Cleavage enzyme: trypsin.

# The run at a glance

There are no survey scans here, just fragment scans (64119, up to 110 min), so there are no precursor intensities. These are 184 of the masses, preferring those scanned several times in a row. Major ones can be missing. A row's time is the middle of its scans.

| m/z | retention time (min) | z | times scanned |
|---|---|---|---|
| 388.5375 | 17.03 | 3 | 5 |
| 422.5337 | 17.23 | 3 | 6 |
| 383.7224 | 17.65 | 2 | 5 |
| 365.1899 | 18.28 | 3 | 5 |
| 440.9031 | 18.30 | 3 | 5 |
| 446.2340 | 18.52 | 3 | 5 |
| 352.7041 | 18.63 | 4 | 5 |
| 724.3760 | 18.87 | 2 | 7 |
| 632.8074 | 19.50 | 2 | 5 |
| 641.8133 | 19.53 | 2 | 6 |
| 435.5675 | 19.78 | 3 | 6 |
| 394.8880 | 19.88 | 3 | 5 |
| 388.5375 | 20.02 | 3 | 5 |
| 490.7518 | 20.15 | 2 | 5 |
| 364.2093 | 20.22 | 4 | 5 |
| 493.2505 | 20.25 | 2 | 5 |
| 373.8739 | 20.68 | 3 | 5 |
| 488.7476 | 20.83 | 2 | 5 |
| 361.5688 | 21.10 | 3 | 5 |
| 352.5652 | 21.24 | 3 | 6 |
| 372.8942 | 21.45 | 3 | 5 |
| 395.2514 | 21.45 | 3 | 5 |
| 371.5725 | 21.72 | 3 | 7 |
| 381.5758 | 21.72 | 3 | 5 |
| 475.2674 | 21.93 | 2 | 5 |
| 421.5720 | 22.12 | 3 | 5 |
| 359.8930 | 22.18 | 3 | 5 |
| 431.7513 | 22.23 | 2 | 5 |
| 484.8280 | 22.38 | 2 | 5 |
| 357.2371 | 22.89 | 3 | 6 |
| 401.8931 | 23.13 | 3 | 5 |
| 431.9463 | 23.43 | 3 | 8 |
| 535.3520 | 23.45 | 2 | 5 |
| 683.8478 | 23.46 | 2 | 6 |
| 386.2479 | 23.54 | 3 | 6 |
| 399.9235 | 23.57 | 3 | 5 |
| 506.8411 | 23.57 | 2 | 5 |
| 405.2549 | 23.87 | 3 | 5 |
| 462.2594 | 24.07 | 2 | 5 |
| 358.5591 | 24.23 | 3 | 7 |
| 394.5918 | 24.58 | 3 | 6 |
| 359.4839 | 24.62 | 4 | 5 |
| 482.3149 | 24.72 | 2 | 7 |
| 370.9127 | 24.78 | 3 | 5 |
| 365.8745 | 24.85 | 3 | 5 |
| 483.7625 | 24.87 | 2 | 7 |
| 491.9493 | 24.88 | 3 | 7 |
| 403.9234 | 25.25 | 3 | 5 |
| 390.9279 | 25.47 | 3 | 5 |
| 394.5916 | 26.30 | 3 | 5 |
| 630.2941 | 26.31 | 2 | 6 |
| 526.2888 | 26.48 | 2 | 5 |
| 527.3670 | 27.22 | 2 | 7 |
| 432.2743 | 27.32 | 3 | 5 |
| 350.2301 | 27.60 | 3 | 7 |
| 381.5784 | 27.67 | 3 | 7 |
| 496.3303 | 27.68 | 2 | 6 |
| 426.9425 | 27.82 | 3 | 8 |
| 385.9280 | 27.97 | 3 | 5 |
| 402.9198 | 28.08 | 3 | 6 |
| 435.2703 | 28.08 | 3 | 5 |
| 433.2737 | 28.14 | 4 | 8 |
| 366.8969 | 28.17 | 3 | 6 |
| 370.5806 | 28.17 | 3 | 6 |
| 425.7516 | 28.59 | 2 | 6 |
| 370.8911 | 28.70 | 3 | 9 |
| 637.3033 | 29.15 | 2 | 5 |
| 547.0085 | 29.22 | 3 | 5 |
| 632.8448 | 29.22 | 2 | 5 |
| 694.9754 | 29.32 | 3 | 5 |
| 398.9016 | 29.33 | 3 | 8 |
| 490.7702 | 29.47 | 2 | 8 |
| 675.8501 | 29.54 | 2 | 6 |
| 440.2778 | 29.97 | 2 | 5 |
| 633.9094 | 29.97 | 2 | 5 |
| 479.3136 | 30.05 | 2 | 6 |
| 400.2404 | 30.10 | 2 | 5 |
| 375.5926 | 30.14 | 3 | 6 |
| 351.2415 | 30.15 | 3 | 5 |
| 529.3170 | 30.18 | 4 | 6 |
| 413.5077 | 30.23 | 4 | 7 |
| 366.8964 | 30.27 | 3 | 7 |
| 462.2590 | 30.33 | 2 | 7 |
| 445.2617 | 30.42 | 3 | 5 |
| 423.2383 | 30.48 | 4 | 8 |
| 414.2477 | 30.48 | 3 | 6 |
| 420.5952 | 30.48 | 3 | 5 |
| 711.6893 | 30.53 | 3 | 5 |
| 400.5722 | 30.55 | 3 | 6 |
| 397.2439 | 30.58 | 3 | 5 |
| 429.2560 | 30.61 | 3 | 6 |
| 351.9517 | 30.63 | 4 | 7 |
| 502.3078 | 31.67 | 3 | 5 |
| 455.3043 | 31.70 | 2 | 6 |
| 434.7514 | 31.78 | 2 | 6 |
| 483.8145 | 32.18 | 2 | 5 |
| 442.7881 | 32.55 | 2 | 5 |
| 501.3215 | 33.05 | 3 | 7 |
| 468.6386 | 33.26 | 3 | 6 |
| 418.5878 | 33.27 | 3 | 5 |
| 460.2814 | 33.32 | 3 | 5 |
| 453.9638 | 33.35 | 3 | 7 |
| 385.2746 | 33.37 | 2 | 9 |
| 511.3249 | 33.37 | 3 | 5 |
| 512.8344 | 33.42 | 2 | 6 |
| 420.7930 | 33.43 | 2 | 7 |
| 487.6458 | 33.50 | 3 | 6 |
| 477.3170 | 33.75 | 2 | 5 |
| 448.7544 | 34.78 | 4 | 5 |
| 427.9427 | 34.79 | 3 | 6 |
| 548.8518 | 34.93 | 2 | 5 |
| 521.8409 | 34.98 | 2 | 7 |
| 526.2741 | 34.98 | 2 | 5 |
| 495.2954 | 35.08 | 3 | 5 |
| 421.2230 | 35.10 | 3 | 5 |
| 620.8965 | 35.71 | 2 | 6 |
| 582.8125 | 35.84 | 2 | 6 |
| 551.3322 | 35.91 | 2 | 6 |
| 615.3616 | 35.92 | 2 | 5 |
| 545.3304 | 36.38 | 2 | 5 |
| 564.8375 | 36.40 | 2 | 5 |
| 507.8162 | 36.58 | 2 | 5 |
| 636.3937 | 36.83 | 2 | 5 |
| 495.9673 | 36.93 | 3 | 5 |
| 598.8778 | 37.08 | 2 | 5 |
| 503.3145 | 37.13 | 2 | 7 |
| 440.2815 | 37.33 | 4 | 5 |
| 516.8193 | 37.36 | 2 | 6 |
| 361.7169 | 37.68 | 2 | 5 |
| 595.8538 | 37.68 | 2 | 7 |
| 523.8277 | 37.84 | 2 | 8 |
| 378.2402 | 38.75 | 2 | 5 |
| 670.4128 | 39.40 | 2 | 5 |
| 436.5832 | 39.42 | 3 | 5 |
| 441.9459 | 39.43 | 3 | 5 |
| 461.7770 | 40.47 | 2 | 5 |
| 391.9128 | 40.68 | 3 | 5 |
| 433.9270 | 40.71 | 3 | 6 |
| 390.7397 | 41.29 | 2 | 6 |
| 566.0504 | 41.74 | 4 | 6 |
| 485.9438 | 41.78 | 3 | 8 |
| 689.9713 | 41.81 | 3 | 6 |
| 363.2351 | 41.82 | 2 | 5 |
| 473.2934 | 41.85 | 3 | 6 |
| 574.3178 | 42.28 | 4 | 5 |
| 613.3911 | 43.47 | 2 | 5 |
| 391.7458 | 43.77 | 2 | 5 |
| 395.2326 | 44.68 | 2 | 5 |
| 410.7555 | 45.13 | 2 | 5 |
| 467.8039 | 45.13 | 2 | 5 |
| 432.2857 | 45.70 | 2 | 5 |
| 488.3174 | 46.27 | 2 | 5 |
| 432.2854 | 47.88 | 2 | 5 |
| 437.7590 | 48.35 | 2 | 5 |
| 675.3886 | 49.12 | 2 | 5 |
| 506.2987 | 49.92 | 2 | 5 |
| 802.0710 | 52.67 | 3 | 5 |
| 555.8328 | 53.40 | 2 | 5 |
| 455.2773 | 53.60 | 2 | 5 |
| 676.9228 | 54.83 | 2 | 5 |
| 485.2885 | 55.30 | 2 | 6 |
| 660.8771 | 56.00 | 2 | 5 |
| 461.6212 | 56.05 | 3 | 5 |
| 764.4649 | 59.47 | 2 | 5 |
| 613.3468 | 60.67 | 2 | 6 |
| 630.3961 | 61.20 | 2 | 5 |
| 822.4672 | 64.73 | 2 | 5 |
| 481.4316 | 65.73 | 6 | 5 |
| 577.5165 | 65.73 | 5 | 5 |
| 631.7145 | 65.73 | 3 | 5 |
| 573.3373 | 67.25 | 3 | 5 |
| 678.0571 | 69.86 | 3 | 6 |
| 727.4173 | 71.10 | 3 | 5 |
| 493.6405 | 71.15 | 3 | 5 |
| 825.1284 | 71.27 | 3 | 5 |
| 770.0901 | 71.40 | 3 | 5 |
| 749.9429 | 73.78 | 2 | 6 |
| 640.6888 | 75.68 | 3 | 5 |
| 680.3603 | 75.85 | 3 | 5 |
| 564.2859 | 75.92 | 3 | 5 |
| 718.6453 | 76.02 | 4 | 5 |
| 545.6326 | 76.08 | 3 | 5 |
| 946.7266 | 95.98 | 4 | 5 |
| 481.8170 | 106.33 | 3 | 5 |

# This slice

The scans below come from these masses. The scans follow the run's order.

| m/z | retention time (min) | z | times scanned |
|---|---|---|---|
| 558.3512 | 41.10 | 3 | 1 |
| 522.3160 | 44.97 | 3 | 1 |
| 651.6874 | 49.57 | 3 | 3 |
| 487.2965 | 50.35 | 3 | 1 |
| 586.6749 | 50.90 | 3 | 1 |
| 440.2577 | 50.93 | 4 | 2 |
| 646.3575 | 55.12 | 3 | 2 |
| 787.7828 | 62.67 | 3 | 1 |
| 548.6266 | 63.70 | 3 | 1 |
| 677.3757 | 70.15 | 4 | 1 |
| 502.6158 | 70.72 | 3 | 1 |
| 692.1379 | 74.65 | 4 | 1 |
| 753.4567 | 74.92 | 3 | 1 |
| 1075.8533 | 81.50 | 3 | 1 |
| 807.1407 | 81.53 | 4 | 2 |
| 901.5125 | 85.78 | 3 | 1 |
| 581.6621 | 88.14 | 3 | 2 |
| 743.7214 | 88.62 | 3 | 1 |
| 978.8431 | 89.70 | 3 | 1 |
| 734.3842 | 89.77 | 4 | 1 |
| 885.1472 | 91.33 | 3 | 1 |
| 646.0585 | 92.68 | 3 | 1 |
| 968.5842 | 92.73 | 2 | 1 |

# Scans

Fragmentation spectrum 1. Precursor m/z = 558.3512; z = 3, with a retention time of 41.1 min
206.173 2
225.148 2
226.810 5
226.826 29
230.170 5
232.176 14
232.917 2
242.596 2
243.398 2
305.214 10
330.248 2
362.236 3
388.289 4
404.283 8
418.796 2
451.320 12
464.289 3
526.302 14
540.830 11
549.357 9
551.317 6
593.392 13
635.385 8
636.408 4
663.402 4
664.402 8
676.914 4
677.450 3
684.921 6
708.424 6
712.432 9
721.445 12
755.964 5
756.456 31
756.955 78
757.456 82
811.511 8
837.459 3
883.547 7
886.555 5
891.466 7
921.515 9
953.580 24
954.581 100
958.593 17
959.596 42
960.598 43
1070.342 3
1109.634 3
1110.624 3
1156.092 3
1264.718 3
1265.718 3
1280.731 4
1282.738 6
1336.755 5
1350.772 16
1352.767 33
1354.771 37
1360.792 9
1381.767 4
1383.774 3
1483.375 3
Ions assigned:
593.392  y3 +K[TMTpro]AA
708.424  y4 +D
837.459  y5 +E
635.385  y6++ +K[TMTpro]
404.283  b1 +[TMTpro]-V
418.796  b2++ +K[TMTpro]
540.830  b4++ +ED
305.214  tag ion
Putative peptide: [TMTpro]-VK[TMTpro]EDK[TMTpro]AA
Reliability: 0.75
Other possibilities: anything else 0.25

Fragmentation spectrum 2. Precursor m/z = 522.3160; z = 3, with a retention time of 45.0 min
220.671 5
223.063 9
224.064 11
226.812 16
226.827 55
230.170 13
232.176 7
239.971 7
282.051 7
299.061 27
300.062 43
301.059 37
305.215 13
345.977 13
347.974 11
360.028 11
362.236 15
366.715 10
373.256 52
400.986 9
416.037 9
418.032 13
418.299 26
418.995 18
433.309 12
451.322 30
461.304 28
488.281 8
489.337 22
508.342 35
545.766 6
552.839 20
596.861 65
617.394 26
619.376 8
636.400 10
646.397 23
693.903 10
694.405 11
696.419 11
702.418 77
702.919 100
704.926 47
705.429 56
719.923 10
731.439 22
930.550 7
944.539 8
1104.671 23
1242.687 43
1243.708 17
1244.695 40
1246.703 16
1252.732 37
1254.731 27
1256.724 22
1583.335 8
Ions assigned:
451.322  y1 +K[TMTpro]
508.342  y2 +G
636.400  y3 +Q
418.299  b1 +[TMTpro]-I
489.337  b2 +A
617.394  b3 +Q
731.439  b4 +N
433.309  y1-H2O
619.376  y3-NH3
305.215  tag ion
Putative peptide: [TMTpro]-IAQNPTQGK[TMTpro]
Reliability: 0.90
Other possibilities: none close

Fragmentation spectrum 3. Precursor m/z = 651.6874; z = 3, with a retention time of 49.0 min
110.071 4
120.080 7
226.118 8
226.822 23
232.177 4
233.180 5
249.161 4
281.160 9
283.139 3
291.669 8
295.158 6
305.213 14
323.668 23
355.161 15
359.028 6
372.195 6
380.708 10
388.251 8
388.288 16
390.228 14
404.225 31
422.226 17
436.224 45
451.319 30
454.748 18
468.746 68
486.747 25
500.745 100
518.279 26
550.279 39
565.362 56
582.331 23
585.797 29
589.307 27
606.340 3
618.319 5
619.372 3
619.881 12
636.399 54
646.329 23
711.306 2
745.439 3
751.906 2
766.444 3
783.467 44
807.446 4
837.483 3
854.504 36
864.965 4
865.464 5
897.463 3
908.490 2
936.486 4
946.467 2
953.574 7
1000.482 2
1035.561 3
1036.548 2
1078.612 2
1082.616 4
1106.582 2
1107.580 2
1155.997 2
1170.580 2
Ions assigned:
451.319  y1 +K[TMTpro]
565.362  y2 +N
636.399  y3 +A
783.467  y4 +F
854.504  y5 +A
953.574  y6 +V
1082.616  y7 +E
589.307  b2 +[TMTpro]-M[Oxidation]H
295.158  b2++
646.329  b3 +G
323.668  b3++
372.195  b4++ +P
436.224  b5++ +Q
1000.482  b6 +E
500.745  b6++
550.279  b7++ +V
1170.580  b8 +A
585.797  b8++
619.372  y3-NH3
766.444  y4-NH3
837.483  y5-NH3
582.331  b3-CH4SO
807.446  b5-CH4SO
936.486  b6-CH4SO
1106.582  b8-CH4SO
226.118  PQ internal
283.139  GPQ internal
355.161  PQE internal
110.071  immonium H
120.080  immonium F
305.213  tag ion
1107.580  b8-CH4SO iso1
Putative peptide: [TMTpro]-M[Oxidation]HGPQEVAFANK[TMTpro]
Reliability: 0.99
Other possibilities: none close

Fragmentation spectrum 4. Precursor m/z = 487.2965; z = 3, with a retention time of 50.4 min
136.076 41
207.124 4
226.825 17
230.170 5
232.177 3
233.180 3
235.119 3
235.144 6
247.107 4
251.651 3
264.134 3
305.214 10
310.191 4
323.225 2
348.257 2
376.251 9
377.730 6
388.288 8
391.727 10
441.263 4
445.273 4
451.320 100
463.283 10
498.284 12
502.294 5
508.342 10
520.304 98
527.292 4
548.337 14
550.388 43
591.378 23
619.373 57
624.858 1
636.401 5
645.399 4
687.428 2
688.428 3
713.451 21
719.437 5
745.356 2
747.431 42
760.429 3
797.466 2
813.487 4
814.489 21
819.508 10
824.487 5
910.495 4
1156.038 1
Ions assigned:
451.320  y1 +K[TMTpro]
550.388  y2 +V
713.451  y3 +Y
376.251  b1 +[TMTpro]-A
463.283  b2 +S
520.304  b3 +G
619.373  b4 +V
747.431  b5 +Q
910.495  b6 +Y
824.487  y4-NH3
445.273  b2-H2O
502.294  b3-H2O
348.257  a1
591.378  a4
719.437  a5
136.076  immonium Y
305.214  tag ion
Putative peptide: [TMTpro]-ASGVQYVK[TMTpro]
Reliability: 0.99
Other possibilities: none close

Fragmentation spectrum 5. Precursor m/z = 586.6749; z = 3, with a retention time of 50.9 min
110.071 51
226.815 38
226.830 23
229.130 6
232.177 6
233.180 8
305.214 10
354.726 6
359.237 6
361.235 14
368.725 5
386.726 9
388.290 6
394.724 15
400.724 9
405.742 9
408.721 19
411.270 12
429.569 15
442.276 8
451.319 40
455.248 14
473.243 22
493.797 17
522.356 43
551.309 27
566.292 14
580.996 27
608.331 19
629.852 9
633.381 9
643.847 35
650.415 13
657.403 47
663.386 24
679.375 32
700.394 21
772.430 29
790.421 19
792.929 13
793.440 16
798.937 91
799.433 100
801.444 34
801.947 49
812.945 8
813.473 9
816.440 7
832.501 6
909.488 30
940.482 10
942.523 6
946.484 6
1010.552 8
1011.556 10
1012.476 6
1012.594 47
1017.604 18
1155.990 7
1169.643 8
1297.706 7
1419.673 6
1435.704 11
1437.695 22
Ions assigned:
359.237  y3 +LAR
657.403  y6 +NAL
772.430  y7 +D
909.488  y8 +H
455.248  y8++
1169.643  y10 +FI
1297.706  y11 +Q
368.725  b3++ +[TMTpro]-RQF
493.797  b5++ +IH
551.309  b6++ +D
608.331  b7++ +N
643.847  b8++ +A
700.394  b9++ +L
229.130  y2-NH3
832.501  b4-NH3
580.996  parent-NH3+++
110.071  immonium H
305.214  tag ion
Putative peptide: [TMTpro]-RQFIHDNALLAR
Reliability: 0.99
Other possibilities: none close

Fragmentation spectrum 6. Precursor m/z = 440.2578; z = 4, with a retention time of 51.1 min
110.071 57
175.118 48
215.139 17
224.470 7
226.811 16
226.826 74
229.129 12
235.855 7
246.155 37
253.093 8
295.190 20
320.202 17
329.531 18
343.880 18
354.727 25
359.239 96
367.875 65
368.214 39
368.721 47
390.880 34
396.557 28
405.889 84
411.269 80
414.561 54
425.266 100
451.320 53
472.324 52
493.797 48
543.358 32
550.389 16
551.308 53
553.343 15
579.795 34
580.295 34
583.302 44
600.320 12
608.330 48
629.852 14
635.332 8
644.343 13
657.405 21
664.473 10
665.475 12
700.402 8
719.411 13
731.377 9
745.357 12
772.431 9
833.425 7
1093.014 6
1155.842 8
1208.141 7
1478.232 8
The same neutral mass as scan 5, at another charge and at about the same time. Recurring here: scan 5's b3++, b5++, b6++, b7++, y3, y6 and y7.
Ions assigned:
175.118  y1 +R
246.155  y2 +A
359.239  y3 +L
472.324  y4 +L
543.358  y5 +A
657.405  y6 +N
772.431  y7 +D
295.190  b2++ +[TMTpro]-RQ
368.721  b3++ +F
425.266  b4++ +I
493.797  b5++ +H
329.531  b5+++
551.308  b6++ +D
367.875  b6+++
608.330  b7++ +N
405.889  b7+++
229.129  y2-NH3
719.411  b3-NH3
635.332  b8-NH3++
253.093  HD internal
110.071  immonium H
Putative peptide: [TMTpro]-RQFIHDNALLAR
Reliability: 0.99
Other possibilities: none close

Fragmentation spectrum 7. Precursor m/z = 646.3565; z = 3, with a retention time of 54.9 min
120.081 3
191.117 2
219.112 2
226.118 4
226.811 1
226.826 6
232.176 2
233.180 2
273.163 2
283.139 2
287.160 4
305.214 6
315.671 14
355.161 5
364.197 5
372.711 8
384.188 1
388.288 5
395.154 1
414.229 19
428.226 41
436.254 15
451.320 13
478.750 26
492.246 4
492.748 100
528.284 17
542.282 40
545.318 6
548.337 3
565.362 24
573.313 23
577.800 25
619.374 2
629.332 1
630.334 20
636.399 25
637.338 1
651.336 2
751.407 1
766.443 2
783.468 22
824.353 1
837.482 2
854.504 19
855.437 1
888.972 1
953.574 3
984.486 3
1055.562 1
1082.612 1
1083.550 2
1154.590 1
Relative to scan 3, this peptide measures about 15.99 Da lighter. The peaks in common include that scan's y1, y2, y3, y4, y5, y6 and y7. Moved by the same mass, divided by the ion's charge: scan 3's b2 to 573.313, b2++ to 287.160, b3 to 630.334, b3++ to 315.671, b4++ to 364.197.
Ions assigned:
451.320  y1 +K[TMTpro]
565.362  y2 +N
636.399  y3 +A
783.468  y4 +F
854.504  y5 +A
953.574  y6 +V
1082.612  y7 +E
751.407  y11++
436.254  b1 +[TMTpro]-M
573.313  b2 +H
287.160  b2++
630.334  b3 +G
315.671  b3++
364.197  b4++ +P
855.437  b5 +Q
428.226  b5++
984.486  b6 +E
492.748  b6++
1083.550  b7 +V
542.282  b7++
1154.590  b8 +A
577.800  b8++
651.336  b9++ +F
548.337  y2-NH3
619.374  y3-NH3
766.443  y4-NH3
837.482  y5-NH3
545.318  a2
1055.562  a7
191.117  AF-CO internal
219.112  AF internal
226.118  PQ internal
283.139  GPQ internal
355.161  PQE internal
120.081  immonium F
305.214  tag ion
Putative peptide: [TMTpro]-MHGPQEVAFANK[TMTpro]
Reliability: 0.99
Other possibilities: none close

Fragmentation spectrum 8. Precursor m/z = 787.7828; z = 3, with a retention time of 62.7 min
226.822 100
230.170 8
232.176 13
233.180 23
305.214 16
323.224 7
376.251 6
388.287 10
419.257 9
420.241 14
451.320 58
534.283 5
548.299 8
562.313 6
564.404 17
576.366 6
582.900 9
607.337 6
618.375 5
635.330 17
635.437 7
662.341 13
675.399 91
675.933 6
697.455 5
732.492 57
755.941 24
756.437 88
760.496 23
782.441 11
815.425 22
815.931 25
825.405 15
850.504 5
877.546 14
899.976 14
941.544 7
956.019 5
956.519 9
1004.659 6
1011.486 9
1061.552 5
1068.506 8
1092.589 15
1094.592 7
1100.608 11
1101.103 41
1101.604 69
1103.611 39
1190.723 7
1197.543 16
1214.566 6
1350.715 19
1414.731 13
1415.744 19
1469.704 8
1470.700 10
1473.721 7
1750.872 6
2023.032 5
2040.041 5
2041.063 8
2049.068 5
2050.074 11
Ions assigned:
451.320  y1 +K[TMTpro]
564.404  y2 +I
635.437  y3 +A
732.492  y4 +P
582.900  y5++ +K[TMTpro]
675.933  y7++ +GE
850.504  y9++ +YW
419.257  b1 +[TMTpro]-N
548.299  b2 +E
662.341  b3 +N
825.405  b4 +Y
1011.486  b5 +W
1068.506  b6 +G
1197.543  b7 +E
815.425  b8++ +K[TMTpro]
956.019  b11++ +PAI
305.214  tag ion
815.931  b8++ iso1
956.519  b11++ iso1
Putative peptide: [TMTpro]-NENYWGEK[TMTpro]PAIK[TMTpro]
Reliability: 0.99
Other possibilities: none close

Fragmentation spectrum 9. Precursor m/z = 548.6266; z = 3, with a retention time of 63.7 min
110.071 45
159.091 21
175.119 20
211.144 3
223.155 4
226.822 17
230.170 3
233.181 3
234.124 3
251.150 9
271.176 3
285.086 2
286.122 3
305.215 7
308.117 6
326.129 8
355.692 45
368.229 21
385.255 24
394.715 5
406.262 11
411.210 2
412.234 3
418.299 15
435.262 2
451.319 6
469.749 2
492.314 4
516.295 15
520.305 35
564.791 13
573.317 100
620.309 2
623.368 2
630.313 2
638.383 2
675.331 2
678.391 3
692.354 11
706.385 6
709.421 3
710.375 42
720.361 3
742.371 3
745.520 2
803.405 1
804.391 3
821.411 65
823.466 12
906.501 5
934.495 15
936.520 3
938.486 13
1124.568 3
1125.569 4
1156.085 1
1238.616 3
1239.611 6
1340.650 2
Ions assigned:
175.119  y1 +R
385.255  y3 +PI
516.295  y4 +M
573.317  y5 +G
710.375  y6 +H
355.692  y6++
823.466  y7 +L
412.234  y7++
938.486  y8 +D
469.749  y8++
1124.568  y9 +W
1238.616  y10 +N
406.262  b1 +[TMTpro]-T
520.305  b2 +N
706.385  b3 +W
821.411  b4 +D
934.495  b5 +L
564.791  b7++ +HG
630.313  b8++ +M
271.176  y2-NH3
368.229  y3-NH3
803.405  b4-H2O
804.391  b4-NH3
492.314  a2
678.391  a3
906.501  a5
211.144  PI internal
223.155  LH-CO internal
251.150  LH internal
286.122  GMP internal
326.129  HGM internal
110.071  immonium H
159.091  immonium W
305.215  tag ion
1125.569  y9 iso1
Putative peptide: [TMTpro]-TNWDLHGMPIR
Reliability: 0.99
Other possibilities: none close

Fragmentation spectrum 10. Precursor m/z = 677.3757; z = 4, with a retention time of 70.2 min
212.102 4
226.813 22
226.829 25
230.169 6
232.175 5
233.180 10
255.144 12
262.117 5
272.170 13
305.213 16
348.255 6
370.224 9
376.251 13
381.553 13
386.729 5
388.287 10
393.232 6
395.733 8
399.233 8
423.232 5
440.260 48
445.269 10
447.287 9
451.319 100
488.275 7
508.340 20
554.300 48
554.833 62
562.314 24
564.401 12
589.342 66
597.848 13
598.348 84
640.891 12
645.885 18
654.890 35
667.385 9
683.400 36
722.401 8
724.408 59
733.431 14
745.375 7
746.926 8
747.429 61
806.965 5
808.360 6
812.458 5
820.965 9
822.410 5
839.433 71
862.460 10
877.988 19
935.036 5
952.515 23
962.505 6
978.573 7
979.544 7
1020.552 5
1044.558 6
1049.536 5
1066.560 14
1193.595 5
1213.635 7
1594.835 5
Ions assigned:
272.170  y2 +PR
440.260  y4 +PA
554.300  y5 +N
667.385  y6 +I
724.408  y7 +G
839.433  y8 +D
952.515  y9 +L
1066.560  y10 +N
1213.635  y11 +F
376.251  b1 +[TMTpro]-A
447.287  b2 +A
562.314  b3 +D
554.833  b5++ +NK[TMTpro]
598.348  b6++ +S
654.890  b7++ +L
683.400  b8++ +G
747.429  b9++ +Q
820.965  b10++ +F
877.988  b11++ +N
1020.552  b14++ +LDG
255.144  y2-NH3
423.232  y4-NH3
822.410  y8-NH3
1049.536  y10-NH3
589.342  b6-H2O++
645.885  b7-H2O++
812.458  b10-NH3++
348.255  a1
212.102  NP internal
262.117  FN internal
305.213  tag ion
Putative peptide: [TMTpro]-AADNK[TMTpro]SLGQFNLDGINPAPR
Reliability: 0.99
Other possibilities: none close

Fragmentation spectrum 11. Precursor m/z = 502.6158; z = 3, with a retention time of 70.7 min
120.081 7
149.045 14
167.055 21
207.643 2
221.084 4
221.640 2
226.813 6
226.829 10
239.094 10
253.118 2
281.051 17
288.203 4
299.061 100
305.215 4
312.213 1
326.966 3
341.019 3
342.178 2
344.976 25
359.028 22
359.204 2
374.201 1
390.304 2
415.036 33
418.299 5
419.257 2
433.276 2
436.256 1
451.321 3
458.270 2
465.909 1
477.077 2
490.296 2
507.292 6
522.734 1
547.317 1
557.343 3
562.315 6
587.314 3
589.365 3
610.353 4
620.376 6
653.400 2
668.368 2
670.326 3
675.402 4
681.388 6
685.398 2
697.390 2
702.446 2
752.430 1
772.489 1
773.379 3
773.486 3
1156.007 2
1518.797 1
Ions assigned:
288.203  y2 +LR
587.314  y5 +PSD
773.379  y7 +GE
436.256  b1 +[TMTpro]-M
507.292  b2 +A
620.376  b3 +L
305.215  tag ion
Putative peptide: [TMTpro]-MALIGEPSDLR
Reliability: 0.90
Other possibilities: none close
Probable second peptide in the scan: [TMTpro]-AGEIFQVVPSR (3+), giving y3 359.204, b2 433.276, y4 458.270, y5 557.343, b3 562.315, b4 675.402, y6 685.398

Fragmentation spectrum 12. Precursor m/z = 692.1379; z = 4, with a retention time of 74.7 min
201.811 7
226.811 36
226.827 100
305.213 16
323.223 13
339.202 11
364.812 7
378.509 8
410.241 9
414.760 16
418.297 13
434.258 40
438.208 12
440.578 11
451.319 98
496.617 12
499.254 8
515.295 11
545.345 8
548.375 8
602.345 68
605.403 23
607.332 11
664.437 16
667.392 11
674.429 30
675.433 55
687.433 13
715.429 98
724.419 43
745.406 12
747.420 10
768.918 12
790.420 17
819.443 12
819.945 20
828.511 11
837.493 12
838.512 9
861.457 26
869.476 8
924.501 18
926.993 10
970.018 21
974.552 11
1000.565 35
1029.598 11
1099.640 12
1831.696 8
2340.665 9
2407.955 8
Ions assigned:
451.319  y1 +K[TMTpro]
667.392  y3 +SE
724.419  y4 +G
837.493  y5 +I
1000.565  y6 +Y
1099.640  y7 +V
768.918  y12++
819.443  y13++ +T
434.258  b1 +[TMTpro]-E
602.345  b3 +PA
715.429  b4 +L
828.511  b5 +L
1029.598  b8 +SGG
410.241  y5-H2O++
687.433  a4
305.213  tag ion
819.945  y13++ iso1
Putative peptide: [TMTpro]-EPALLSGGVTVSGGHVYIGSEK[TMTpro]
Reliability: 0.99
Other possibilities: none close

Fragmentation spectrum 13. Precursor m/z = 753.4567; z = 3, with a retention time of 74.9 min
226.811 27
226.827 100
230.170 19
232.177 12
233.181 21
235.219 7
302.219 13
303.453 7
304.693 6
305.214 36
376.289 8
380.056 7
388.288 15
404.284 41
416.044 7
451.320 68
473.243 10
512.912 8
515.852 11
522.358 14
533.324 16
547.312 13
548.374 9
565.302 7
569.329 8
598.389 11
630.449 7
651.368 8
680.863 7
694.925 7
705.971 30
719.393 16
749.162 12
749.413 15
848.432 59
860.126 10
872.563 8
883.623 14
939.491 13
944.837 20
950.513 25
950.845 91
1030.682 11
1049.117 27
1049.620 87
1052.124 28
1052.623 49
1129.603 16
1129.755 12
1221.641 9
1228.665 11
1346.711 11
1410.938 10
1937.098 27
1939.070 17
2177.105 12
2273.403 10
Ions assigned:
451.320  y1 +K[TMTpro]
883.623  y2 +K[TMTpro]
1030.682  y3 +F
515.852  y3++
1129.755  y4 +V
1410.938  y7 +PLA
705.971  y7++
404.284  b1 +[TMTpro]-V
533.324  b2 +Q[Deamidated]
719.393  b4 +GE
848.432  b5 +E
1129.603  b8 +PLA
1228.665  b9 +V
376.289  a1
305.214  tag ion
Putative peptide: [TMTpro]-VQ[Deamidated]GEEPLAVFK[TMTpro]K[TMTpro]
Reliability: 0.99
Other possibilities: none close

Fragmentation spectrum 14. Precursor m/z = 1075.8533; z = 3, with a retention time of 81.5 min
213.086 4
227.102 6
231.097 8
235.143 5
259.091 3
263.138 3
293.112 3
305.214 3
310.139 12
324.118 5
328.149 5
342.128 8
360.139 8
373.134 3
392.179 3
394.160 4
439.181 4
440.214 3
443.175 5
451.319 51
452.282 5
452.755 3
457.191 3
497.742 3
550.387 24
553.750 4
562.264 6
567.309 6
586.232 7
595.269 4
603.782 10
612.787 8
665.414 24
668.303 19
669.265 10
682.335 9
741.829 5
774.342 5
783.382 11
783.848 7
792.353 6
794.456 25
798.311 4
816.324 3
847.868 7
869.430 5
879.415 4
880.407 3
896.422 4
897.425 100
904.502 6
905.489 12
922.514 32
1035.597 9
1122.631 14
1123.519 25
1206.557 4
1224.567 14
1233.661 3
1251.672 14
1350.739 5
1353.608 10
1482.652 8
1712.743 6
Ions assigned:
451.319  y1 +K[TMTpro]
550.387  y2 +V
665.414  y3 +D
794.456  y4 +E
922.514  y5 +Q
1035.597  y6 +I
1122.631  y7 +S
1251.672  y8 +E
1350.739  y9 +V
452.282  b1 +[TMTpro]-F
567.309  b2 +D
682.335  b3 +D
783.382  b4 +T
897.425  b5 +N
1123.519  b7 +PE
1224.567  b8 +T
1353.608  b9 +E
1482.652  b10 +E
1712.743  b12 +TE
904.502  y5-H2O
905.489  y5-NH3
452.755  y5-H2O++
1233.661  y8-H2O
879.415  b5-H2O
1206.557  b8-H2O
869.430  a5
213.086  ET-H2O internal
227.102  PE internal
231.097  ET internal
235.143  YV-CO internal
259.091  EE internal
263.138  YV internal
293.112  EY internal
310.139  PET-H2O internal
328.149  PET internal
342.128  ETE-H2O internal
360.139  ETE internal
373.134  QED internal
392.179  EYV internal
394.160  TEY internal
457.191  PETE internal
586.232  PETEE internal
305.214  tag ion
Putative peptide: [TMTpro]-FDDTNPETEETEYVESIQEDVK[TMTpro]
Reliability: 0.99
Other possibilities: none close

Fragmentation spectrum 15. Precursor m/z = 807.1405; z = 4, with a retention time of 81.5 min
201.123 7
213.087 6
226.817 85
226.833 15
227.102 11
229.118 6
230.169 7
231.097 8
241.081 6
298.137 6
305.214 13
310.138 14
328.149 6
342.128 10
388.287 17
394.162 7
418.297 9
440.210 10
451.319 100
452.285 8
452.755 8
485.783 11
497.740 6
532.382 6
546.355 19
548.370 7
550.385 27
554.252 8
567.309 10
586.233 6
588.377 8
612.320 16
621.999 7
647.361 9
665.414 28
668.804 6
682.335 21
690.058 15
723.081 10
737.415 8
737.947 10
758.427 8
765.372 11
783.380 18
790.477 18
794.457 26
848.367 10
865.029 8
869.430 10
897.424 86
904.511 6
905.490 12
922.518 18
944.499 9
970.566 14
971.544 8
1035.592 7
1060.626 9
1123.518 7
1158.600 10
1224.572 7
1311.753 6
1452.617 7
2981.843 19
The same neutral mass as scan 14, at another charge and at about the same time. Recurring here: scan 14's b7, b8, y1, y2, y3, y4, y5 and y6.
Ions assigned:
451.319  y1 +K[TMTpro]
550.385  y2 +V
665.414  y3 +D
794.457  y4 +E
922.518  y5 +Q
1035.592  y6 +I
452.285  b1 +[TMTpro]-F
567.309  b2 +D
682.335  b3 +D
783.380  b4 +T
897.424  b5 +N
1123.518  b7 +PE
1224.572  b8 +T
904.511  y5-H2O
905.490  y5-NH3
452.755  y5-H2O++
765.372  b4-H2O
869.430  a5
201.123  SI internal
213.087  ET-H2O internal
227.102  PE internal
229.118  VE internal
231.097  ET internal
310.138  PET-H2O internal
328.149  PET internal
394.162  TEY internal
586.233  PETEE internal
305.214  tag ion
Putative peptide: [TMTpro]-FDDTNPETEETEYVESIQEDVK[TMTpro]
Reliability: 0.99
Other possibilities: none close

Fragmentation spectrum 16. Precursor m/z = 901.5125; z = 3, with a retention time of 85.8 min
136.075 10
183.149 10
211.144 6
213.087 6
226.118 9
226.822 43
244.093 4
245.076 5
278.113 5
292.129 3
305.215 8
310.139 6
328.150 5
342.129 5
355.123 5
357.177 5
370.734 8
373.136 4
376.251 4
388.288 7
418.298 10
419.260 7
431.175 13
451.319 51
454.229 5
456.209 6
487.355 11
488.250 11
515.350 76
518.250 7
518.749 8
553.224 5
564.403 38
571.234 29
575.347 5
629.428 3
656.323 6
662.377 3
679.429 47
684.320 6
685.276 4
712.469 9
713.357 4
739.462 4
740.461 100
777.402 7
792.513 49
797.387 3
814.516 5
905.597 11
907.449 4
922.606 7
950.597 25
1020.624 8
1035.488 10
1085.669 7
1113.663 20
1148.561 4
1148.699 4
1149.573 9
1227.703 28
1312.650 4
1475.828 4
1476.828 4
Ions assigned:
451.319  y1 +K[TMTpro]
564.403  y2 +L
679.429  y3 +D
792.513  y4 +I
905.597  y5 +I
1020.624  y6 +D
1475.828  y10
515.350  b2 +[TMTpro]-PL
740.461  b4 +PQ
950.597  b6 +PI
1113.663  b7 +Y
1227.703  b8 +N
487.355  a2
712.469  a4
922.606  a6
1085.669  a7
183.149  LP-CO internal
211.144  LP internal
226.118  PQ internal
244.093  QD internal
278.113  YN internal
310.139  PTE-H2O internal
328.150  PTE internal
355.123  EQD-H2O internal
357.177  QDI internal
373.136  EQD internal
456.209  PTEQ internal
488.250  PIYN internal
571.234  PTEQD internal
684.320  PTEQDI internal
713.357  PQPIYN internal
136.075  immonium Y
305.215  tag ion
1476.828  y10 iso1
Putative peptide: [TMTpro]-PLPQPIYNPTEQDIIDLK[TMTpro]
Reliability: 0.99
Other possibilities: none close

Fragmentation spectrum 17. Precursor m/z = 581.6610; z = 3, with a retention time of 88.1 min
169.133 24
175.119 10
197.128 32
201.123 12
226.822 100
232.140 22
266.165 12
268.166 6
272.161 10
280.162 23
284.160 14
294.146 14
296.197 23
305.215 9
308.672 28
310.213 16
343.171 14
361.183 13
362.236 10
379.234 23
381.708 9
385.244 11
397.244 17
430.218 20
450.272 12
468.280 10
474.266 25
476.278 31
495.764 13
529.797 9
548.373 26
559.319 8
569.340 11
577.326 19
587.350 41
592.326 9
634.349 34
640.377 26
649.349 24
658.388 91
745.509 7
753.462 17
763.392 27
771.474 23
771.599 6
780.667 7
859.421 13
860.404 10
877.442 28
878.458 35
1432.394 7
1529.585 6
Ions assigned: no assignments
Putative peptide: unassigned

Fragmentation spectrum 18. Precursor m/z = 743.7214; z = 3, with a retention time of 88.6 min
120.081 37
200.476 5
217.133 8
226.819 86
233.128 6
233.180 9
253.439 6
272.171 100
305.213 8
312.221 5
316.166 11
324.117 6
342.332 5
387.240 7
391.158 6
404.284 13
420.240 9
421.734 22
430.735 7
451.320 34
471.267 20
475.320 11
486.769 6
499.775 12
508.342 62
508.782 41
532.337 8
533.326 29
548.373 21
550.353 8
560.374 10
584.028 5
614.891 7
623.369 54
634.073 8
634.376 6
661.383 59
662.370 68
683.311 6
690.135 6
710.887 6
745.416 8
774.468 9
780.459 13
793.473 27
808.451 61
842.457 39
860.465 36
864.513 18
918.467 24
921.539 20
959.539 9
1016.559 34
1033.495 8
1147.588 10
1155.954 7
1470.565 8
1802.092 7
Ions assigned:
272.171  y2 +PR
918.467  y8
1033.495  y9 +D
420.240  b1 +[TMTpro]-D
533.326  b2 +I
661.383  b3 +Q
808.451  b4 +F
921.539  b5 +I
780.459  a4
391.158  FQD internal
120.081  immonium F
305.213  tag ion
Putative peptide: [TMTpro]-DIQFIFQDPYASLDPR
Reliability: 0.95
Other possibilities: none close

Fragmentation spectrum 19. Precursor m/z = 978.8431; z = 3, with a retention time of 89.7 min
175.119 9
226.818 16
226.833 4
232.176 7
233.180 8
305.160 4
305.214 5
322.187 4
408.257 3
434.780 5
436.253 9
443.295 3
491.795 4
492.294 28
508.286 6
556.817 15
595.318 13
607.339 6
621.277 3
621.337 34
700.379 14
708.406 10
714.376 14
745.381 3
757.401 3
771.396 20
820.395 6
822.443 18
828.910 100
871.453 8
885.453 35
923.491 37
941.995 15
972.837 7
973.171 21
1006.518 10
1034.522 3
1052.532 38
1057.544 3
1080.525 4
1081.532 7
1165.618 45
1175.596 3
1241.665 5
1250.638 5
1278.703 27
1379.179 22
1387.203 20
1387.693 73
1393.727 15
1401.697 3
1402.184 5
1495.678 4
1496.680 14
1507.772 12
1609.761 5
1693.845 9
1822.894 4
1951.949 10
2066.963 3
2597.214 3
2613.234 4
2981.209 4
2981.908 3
Ions assigned:
175.119  y1 +R
322.187  y2 +F
508.286  y4 +SV
595.318  y5 +S
708.406  y6 +L
822.443  y7 +N
923.491  y8 +T
1052.532  y9 +E
1165.618  y10 +I
1278.703  y11 +I
1393.727  y12 +D
1507.772  y13 +N
1693.845  y14 +W
1822.894  y15 +E
1951.949  y16 +E
2066.963  y17 +D
436.253  b1 +[TMTpro]-M
434.780  b2++ +K[TMTpro]
492.294  b3++ +D
556.817  b4++ +E
1241.665  b5 +E
621.337  b5++
714.376  b6++ +W
771.396  b7++ +N
828.910  b8++ +D
885.453  b9++ +I
941.995  b10++ +I
1006.518  b11++ +E
305.160  y2-NH3
1034.522  y9-H2O
745.381  y13-H2O++
820.395  b8-NH3++
408.257  a1
972.837  parent-H2O+++
973.171  parent-NH3+++
305.214  tag ion
Putative peptide: [TMTpro]-MK[TMTpro]DEEWNDIIETNLSSVFR
Reliability: 0.99
Other possibilities: none close

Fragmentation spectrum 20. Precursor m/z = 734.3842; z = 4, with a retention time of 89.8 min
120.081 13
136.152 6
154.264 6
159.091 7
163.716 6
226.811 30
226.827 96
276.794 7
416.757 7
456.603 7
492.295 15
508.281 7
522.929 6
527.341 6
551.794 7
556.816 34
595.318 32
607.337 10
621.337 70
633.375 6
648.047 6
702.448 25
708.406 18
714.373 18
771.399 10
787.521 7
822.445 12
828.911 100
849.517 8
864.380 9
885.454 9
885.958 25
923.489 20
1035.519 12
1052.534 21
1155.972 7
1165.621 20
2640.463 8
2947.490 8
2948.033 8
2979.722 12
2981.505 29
Same neutral mass as scan 19, in a different charge state and at about the same time. The peaks in common include scan 19's b8++, b9++, y5, y6, y7, y8, y9 and y10.
Ions assigned:
595.318  y5
708.406  y6 +L
822.445  y7 +N
923.489  y8 +T
1052.534  y9 +E
1165.621  y10 +I
492.295  b3++ +[TMTpro]-MK[TMTpro]D
556.816  b4++ +E
621.337  b5++ +E
714.373  b6++ +W
771.399  b7++ +N
828.911  b8++ +D
885.454  b9++ +I
120.081  immonium F
159.091  immonium W
Putative peptide: [TMTpro]-MK[TMTpro]DEEWNDIIETNLSSVFR
Reliability: 0.99
Other possibilities: none close

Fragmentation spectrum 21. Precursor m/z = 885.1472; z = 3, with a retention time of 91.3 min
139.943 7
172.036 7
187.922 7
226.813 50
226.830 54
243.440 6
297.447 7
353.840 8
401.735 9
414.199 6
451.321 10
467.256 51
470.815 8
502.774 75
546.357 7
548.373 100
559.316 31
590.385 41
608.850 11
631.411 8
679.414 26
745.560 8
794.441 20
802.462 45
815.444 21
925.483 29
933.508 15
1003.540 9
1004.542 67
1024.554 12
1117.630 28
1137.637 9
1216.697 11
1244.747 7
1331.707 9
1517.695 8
Ions assigned:
451.321  y1 +K[TMTpro]
548.373  y2 +P
679.414  y3 +M
794.441  y4 +D
925.483  y5 +M
1024.554  y6 +V
1137.637  y7 +L
590.385  b3 +[TMTpro]-ALT
802.462  b5 +PD
933.508  b6 +M
1004.542  b7 +A
1117.630  b8 +I
1216.697  b9 +V
414.199  DANL internal
Putative peptide: [TMTpro]-ALTPDMAIVDANLVMDMPK[TMTpro]
Reliability: 0.99
Other possibilities: none close

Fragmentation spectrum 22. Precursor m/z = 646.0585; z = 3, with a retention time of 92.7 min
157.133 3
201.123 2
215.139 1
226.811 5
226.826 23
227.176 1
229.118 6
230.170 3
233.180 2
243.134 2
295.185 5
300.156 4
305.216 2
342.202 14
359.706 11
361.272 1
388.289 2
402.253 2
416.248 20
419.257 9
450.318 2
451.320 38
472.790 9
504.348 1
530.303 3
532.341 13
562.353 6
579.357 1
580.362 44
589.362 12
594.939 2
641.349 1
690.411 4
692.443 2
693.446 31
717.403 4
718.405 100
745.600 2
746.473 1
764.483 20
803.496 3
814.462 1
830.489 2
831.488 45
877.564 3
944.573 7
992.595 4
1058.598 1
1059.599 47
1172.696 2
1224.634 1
Ions assigned:
451.320  y1 +K[TMTpro]
580.362  y2 +E
693.446  y3 +L
764.483  y4 +A
877.564  y5 +I
992.595  y6 +D
419.257  b1 +[TMTpro]-N
532.341  b2 +I
589.362  b3 +G
718.405  b4 +E
831.488  b5 +I
944.573  b6 +I
1059.599  b7 +D
562.353  y2-H2O
746.473  y4-H2O
814.462  b5-NH3
504.348  a2
690.411  a4
803.496  a5
201.123  ID-CO internal
215.139  EI-CO internal
227.176  II internal
229.118  ID internal
243.134  EI internal
300.156  IGE internal
342.202  IID internal
305.216  tag ion
Putative peptide: [TMTpro]-NIGEIIDIALEK[TMTpro]
Reliability: 0.99
Other possibilities: none close

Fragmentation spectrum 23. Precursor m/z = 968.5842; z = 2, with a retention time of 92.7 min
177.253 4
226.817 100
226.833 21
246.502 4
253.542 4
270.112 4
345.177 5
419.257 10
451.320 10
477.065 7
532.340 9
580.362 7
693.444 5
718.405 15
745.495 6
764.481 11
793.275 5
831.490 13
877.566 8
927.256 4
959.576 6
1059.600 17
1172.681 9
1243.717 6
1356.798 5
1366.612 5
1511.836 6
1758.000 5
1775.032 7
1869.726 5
The same neutral mass as scan 22, in a different charge state and at about the same time. The peaks in common include scan 22's b4, b5, b7, y1, y2, y3, y4 and y5.
Ions assigned:
451.320  y1 +K[TMTpro]
580.362  y2 +E
693.444  y3 +L
764.481  y4 +A
877.566  y5 +I
419.257  b1 +[TMTpro]-N
532.340  b2 +I
718.405  b4 +GE
831.490  b5 +I
1059.600  b7 +ID
1172.681  b8 +I
1243.717  b9 +A
1356.798  b10 +L
959.576  parent-H2O++
Putative peptide: [TMTpro]-NIGEIIDIALEK[TMTpro]
Reliability: 0.99
Other possibilities: none close

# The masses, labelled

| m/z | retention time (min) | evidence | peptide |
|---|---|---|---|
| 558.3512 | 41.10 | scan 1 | [TMTpro]-VK[TMTpro]EDK[TMTpro]AA (uncertain) |
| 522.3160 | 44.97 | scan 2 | [TMTpro]-IAQNPTQGK[TMTpro] |
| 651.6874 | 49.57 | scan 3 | [TMTpro]-M[Oxidation]HGPQEVAFANK[TMTpro] |
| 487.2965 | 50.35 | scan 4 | [TMTpro]-ASGVQYVK[TMTpro] |
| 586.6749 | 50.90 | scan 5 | [TMTpro]-RQFIHDNALLAR |
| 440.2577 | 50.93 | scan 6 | [TMTpro]-RQFIHDNALLAR |
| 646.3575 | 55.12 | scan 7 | [TMTpro]-MHGPQEVAFANK[TMTpro] |
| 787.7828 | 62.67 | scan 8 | [TMTpro]-NENYWGEK[TMTpro]PAIK[TMTpro] |
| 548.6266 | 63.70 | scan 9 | [TMTpro]-TNWDLHGMPIR |
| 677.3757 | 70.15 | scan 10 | [TMTpro]-AADNK[TMTpro]SLGQFNLDGINPAPR |
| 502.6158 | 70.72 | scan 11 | [TMTpro]-MALIGEPSDLR |
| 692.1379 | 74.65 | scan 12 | [TMTpro]-EPALLSGGVTVSGGHVYIGSEK[TMTpro] |
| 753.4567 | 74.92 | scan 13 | [TMTpro]-VQ[Deamidated]GEEPLAVFK[TMTpro]K[TMTpro] |
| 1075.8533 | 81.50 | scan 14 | [TMTpro]-FDDTNPETEETEYVESIQEDVK[TMTpro] |
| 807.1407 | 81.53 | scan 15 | [TMTpro]-FDDTNPETEETEYVESIQEDVK[TMTpro] |
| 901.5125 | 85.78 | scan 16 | [TMTpro]-PLPQPIYNPTEQDIIDLK[TMTpro] |
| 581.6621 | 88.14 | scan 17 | unknown |
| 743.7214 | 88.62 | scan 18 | [TMTpro]-DIQFIFQDPYASLDPR |
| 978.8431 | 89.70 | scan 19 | [TMTpro]-MK[TMTpro]DEEWNDIIETNLSSVFR |
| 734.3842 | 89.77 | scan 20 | [TMTpro]-MK[TMTpro]DEEWNDIIETNLSSVFR |
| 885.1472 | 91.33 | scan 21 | [TMTpro]-ALTPDMAIVDANLVMDMPK[TMTpro] |
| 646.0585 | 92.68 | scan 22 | [TMTpro]-NIGEIIDIALEK[TMTpro] |
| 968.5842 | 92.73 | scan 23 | [TMTpro]-NIGEIIDIALEK[TMTpro] |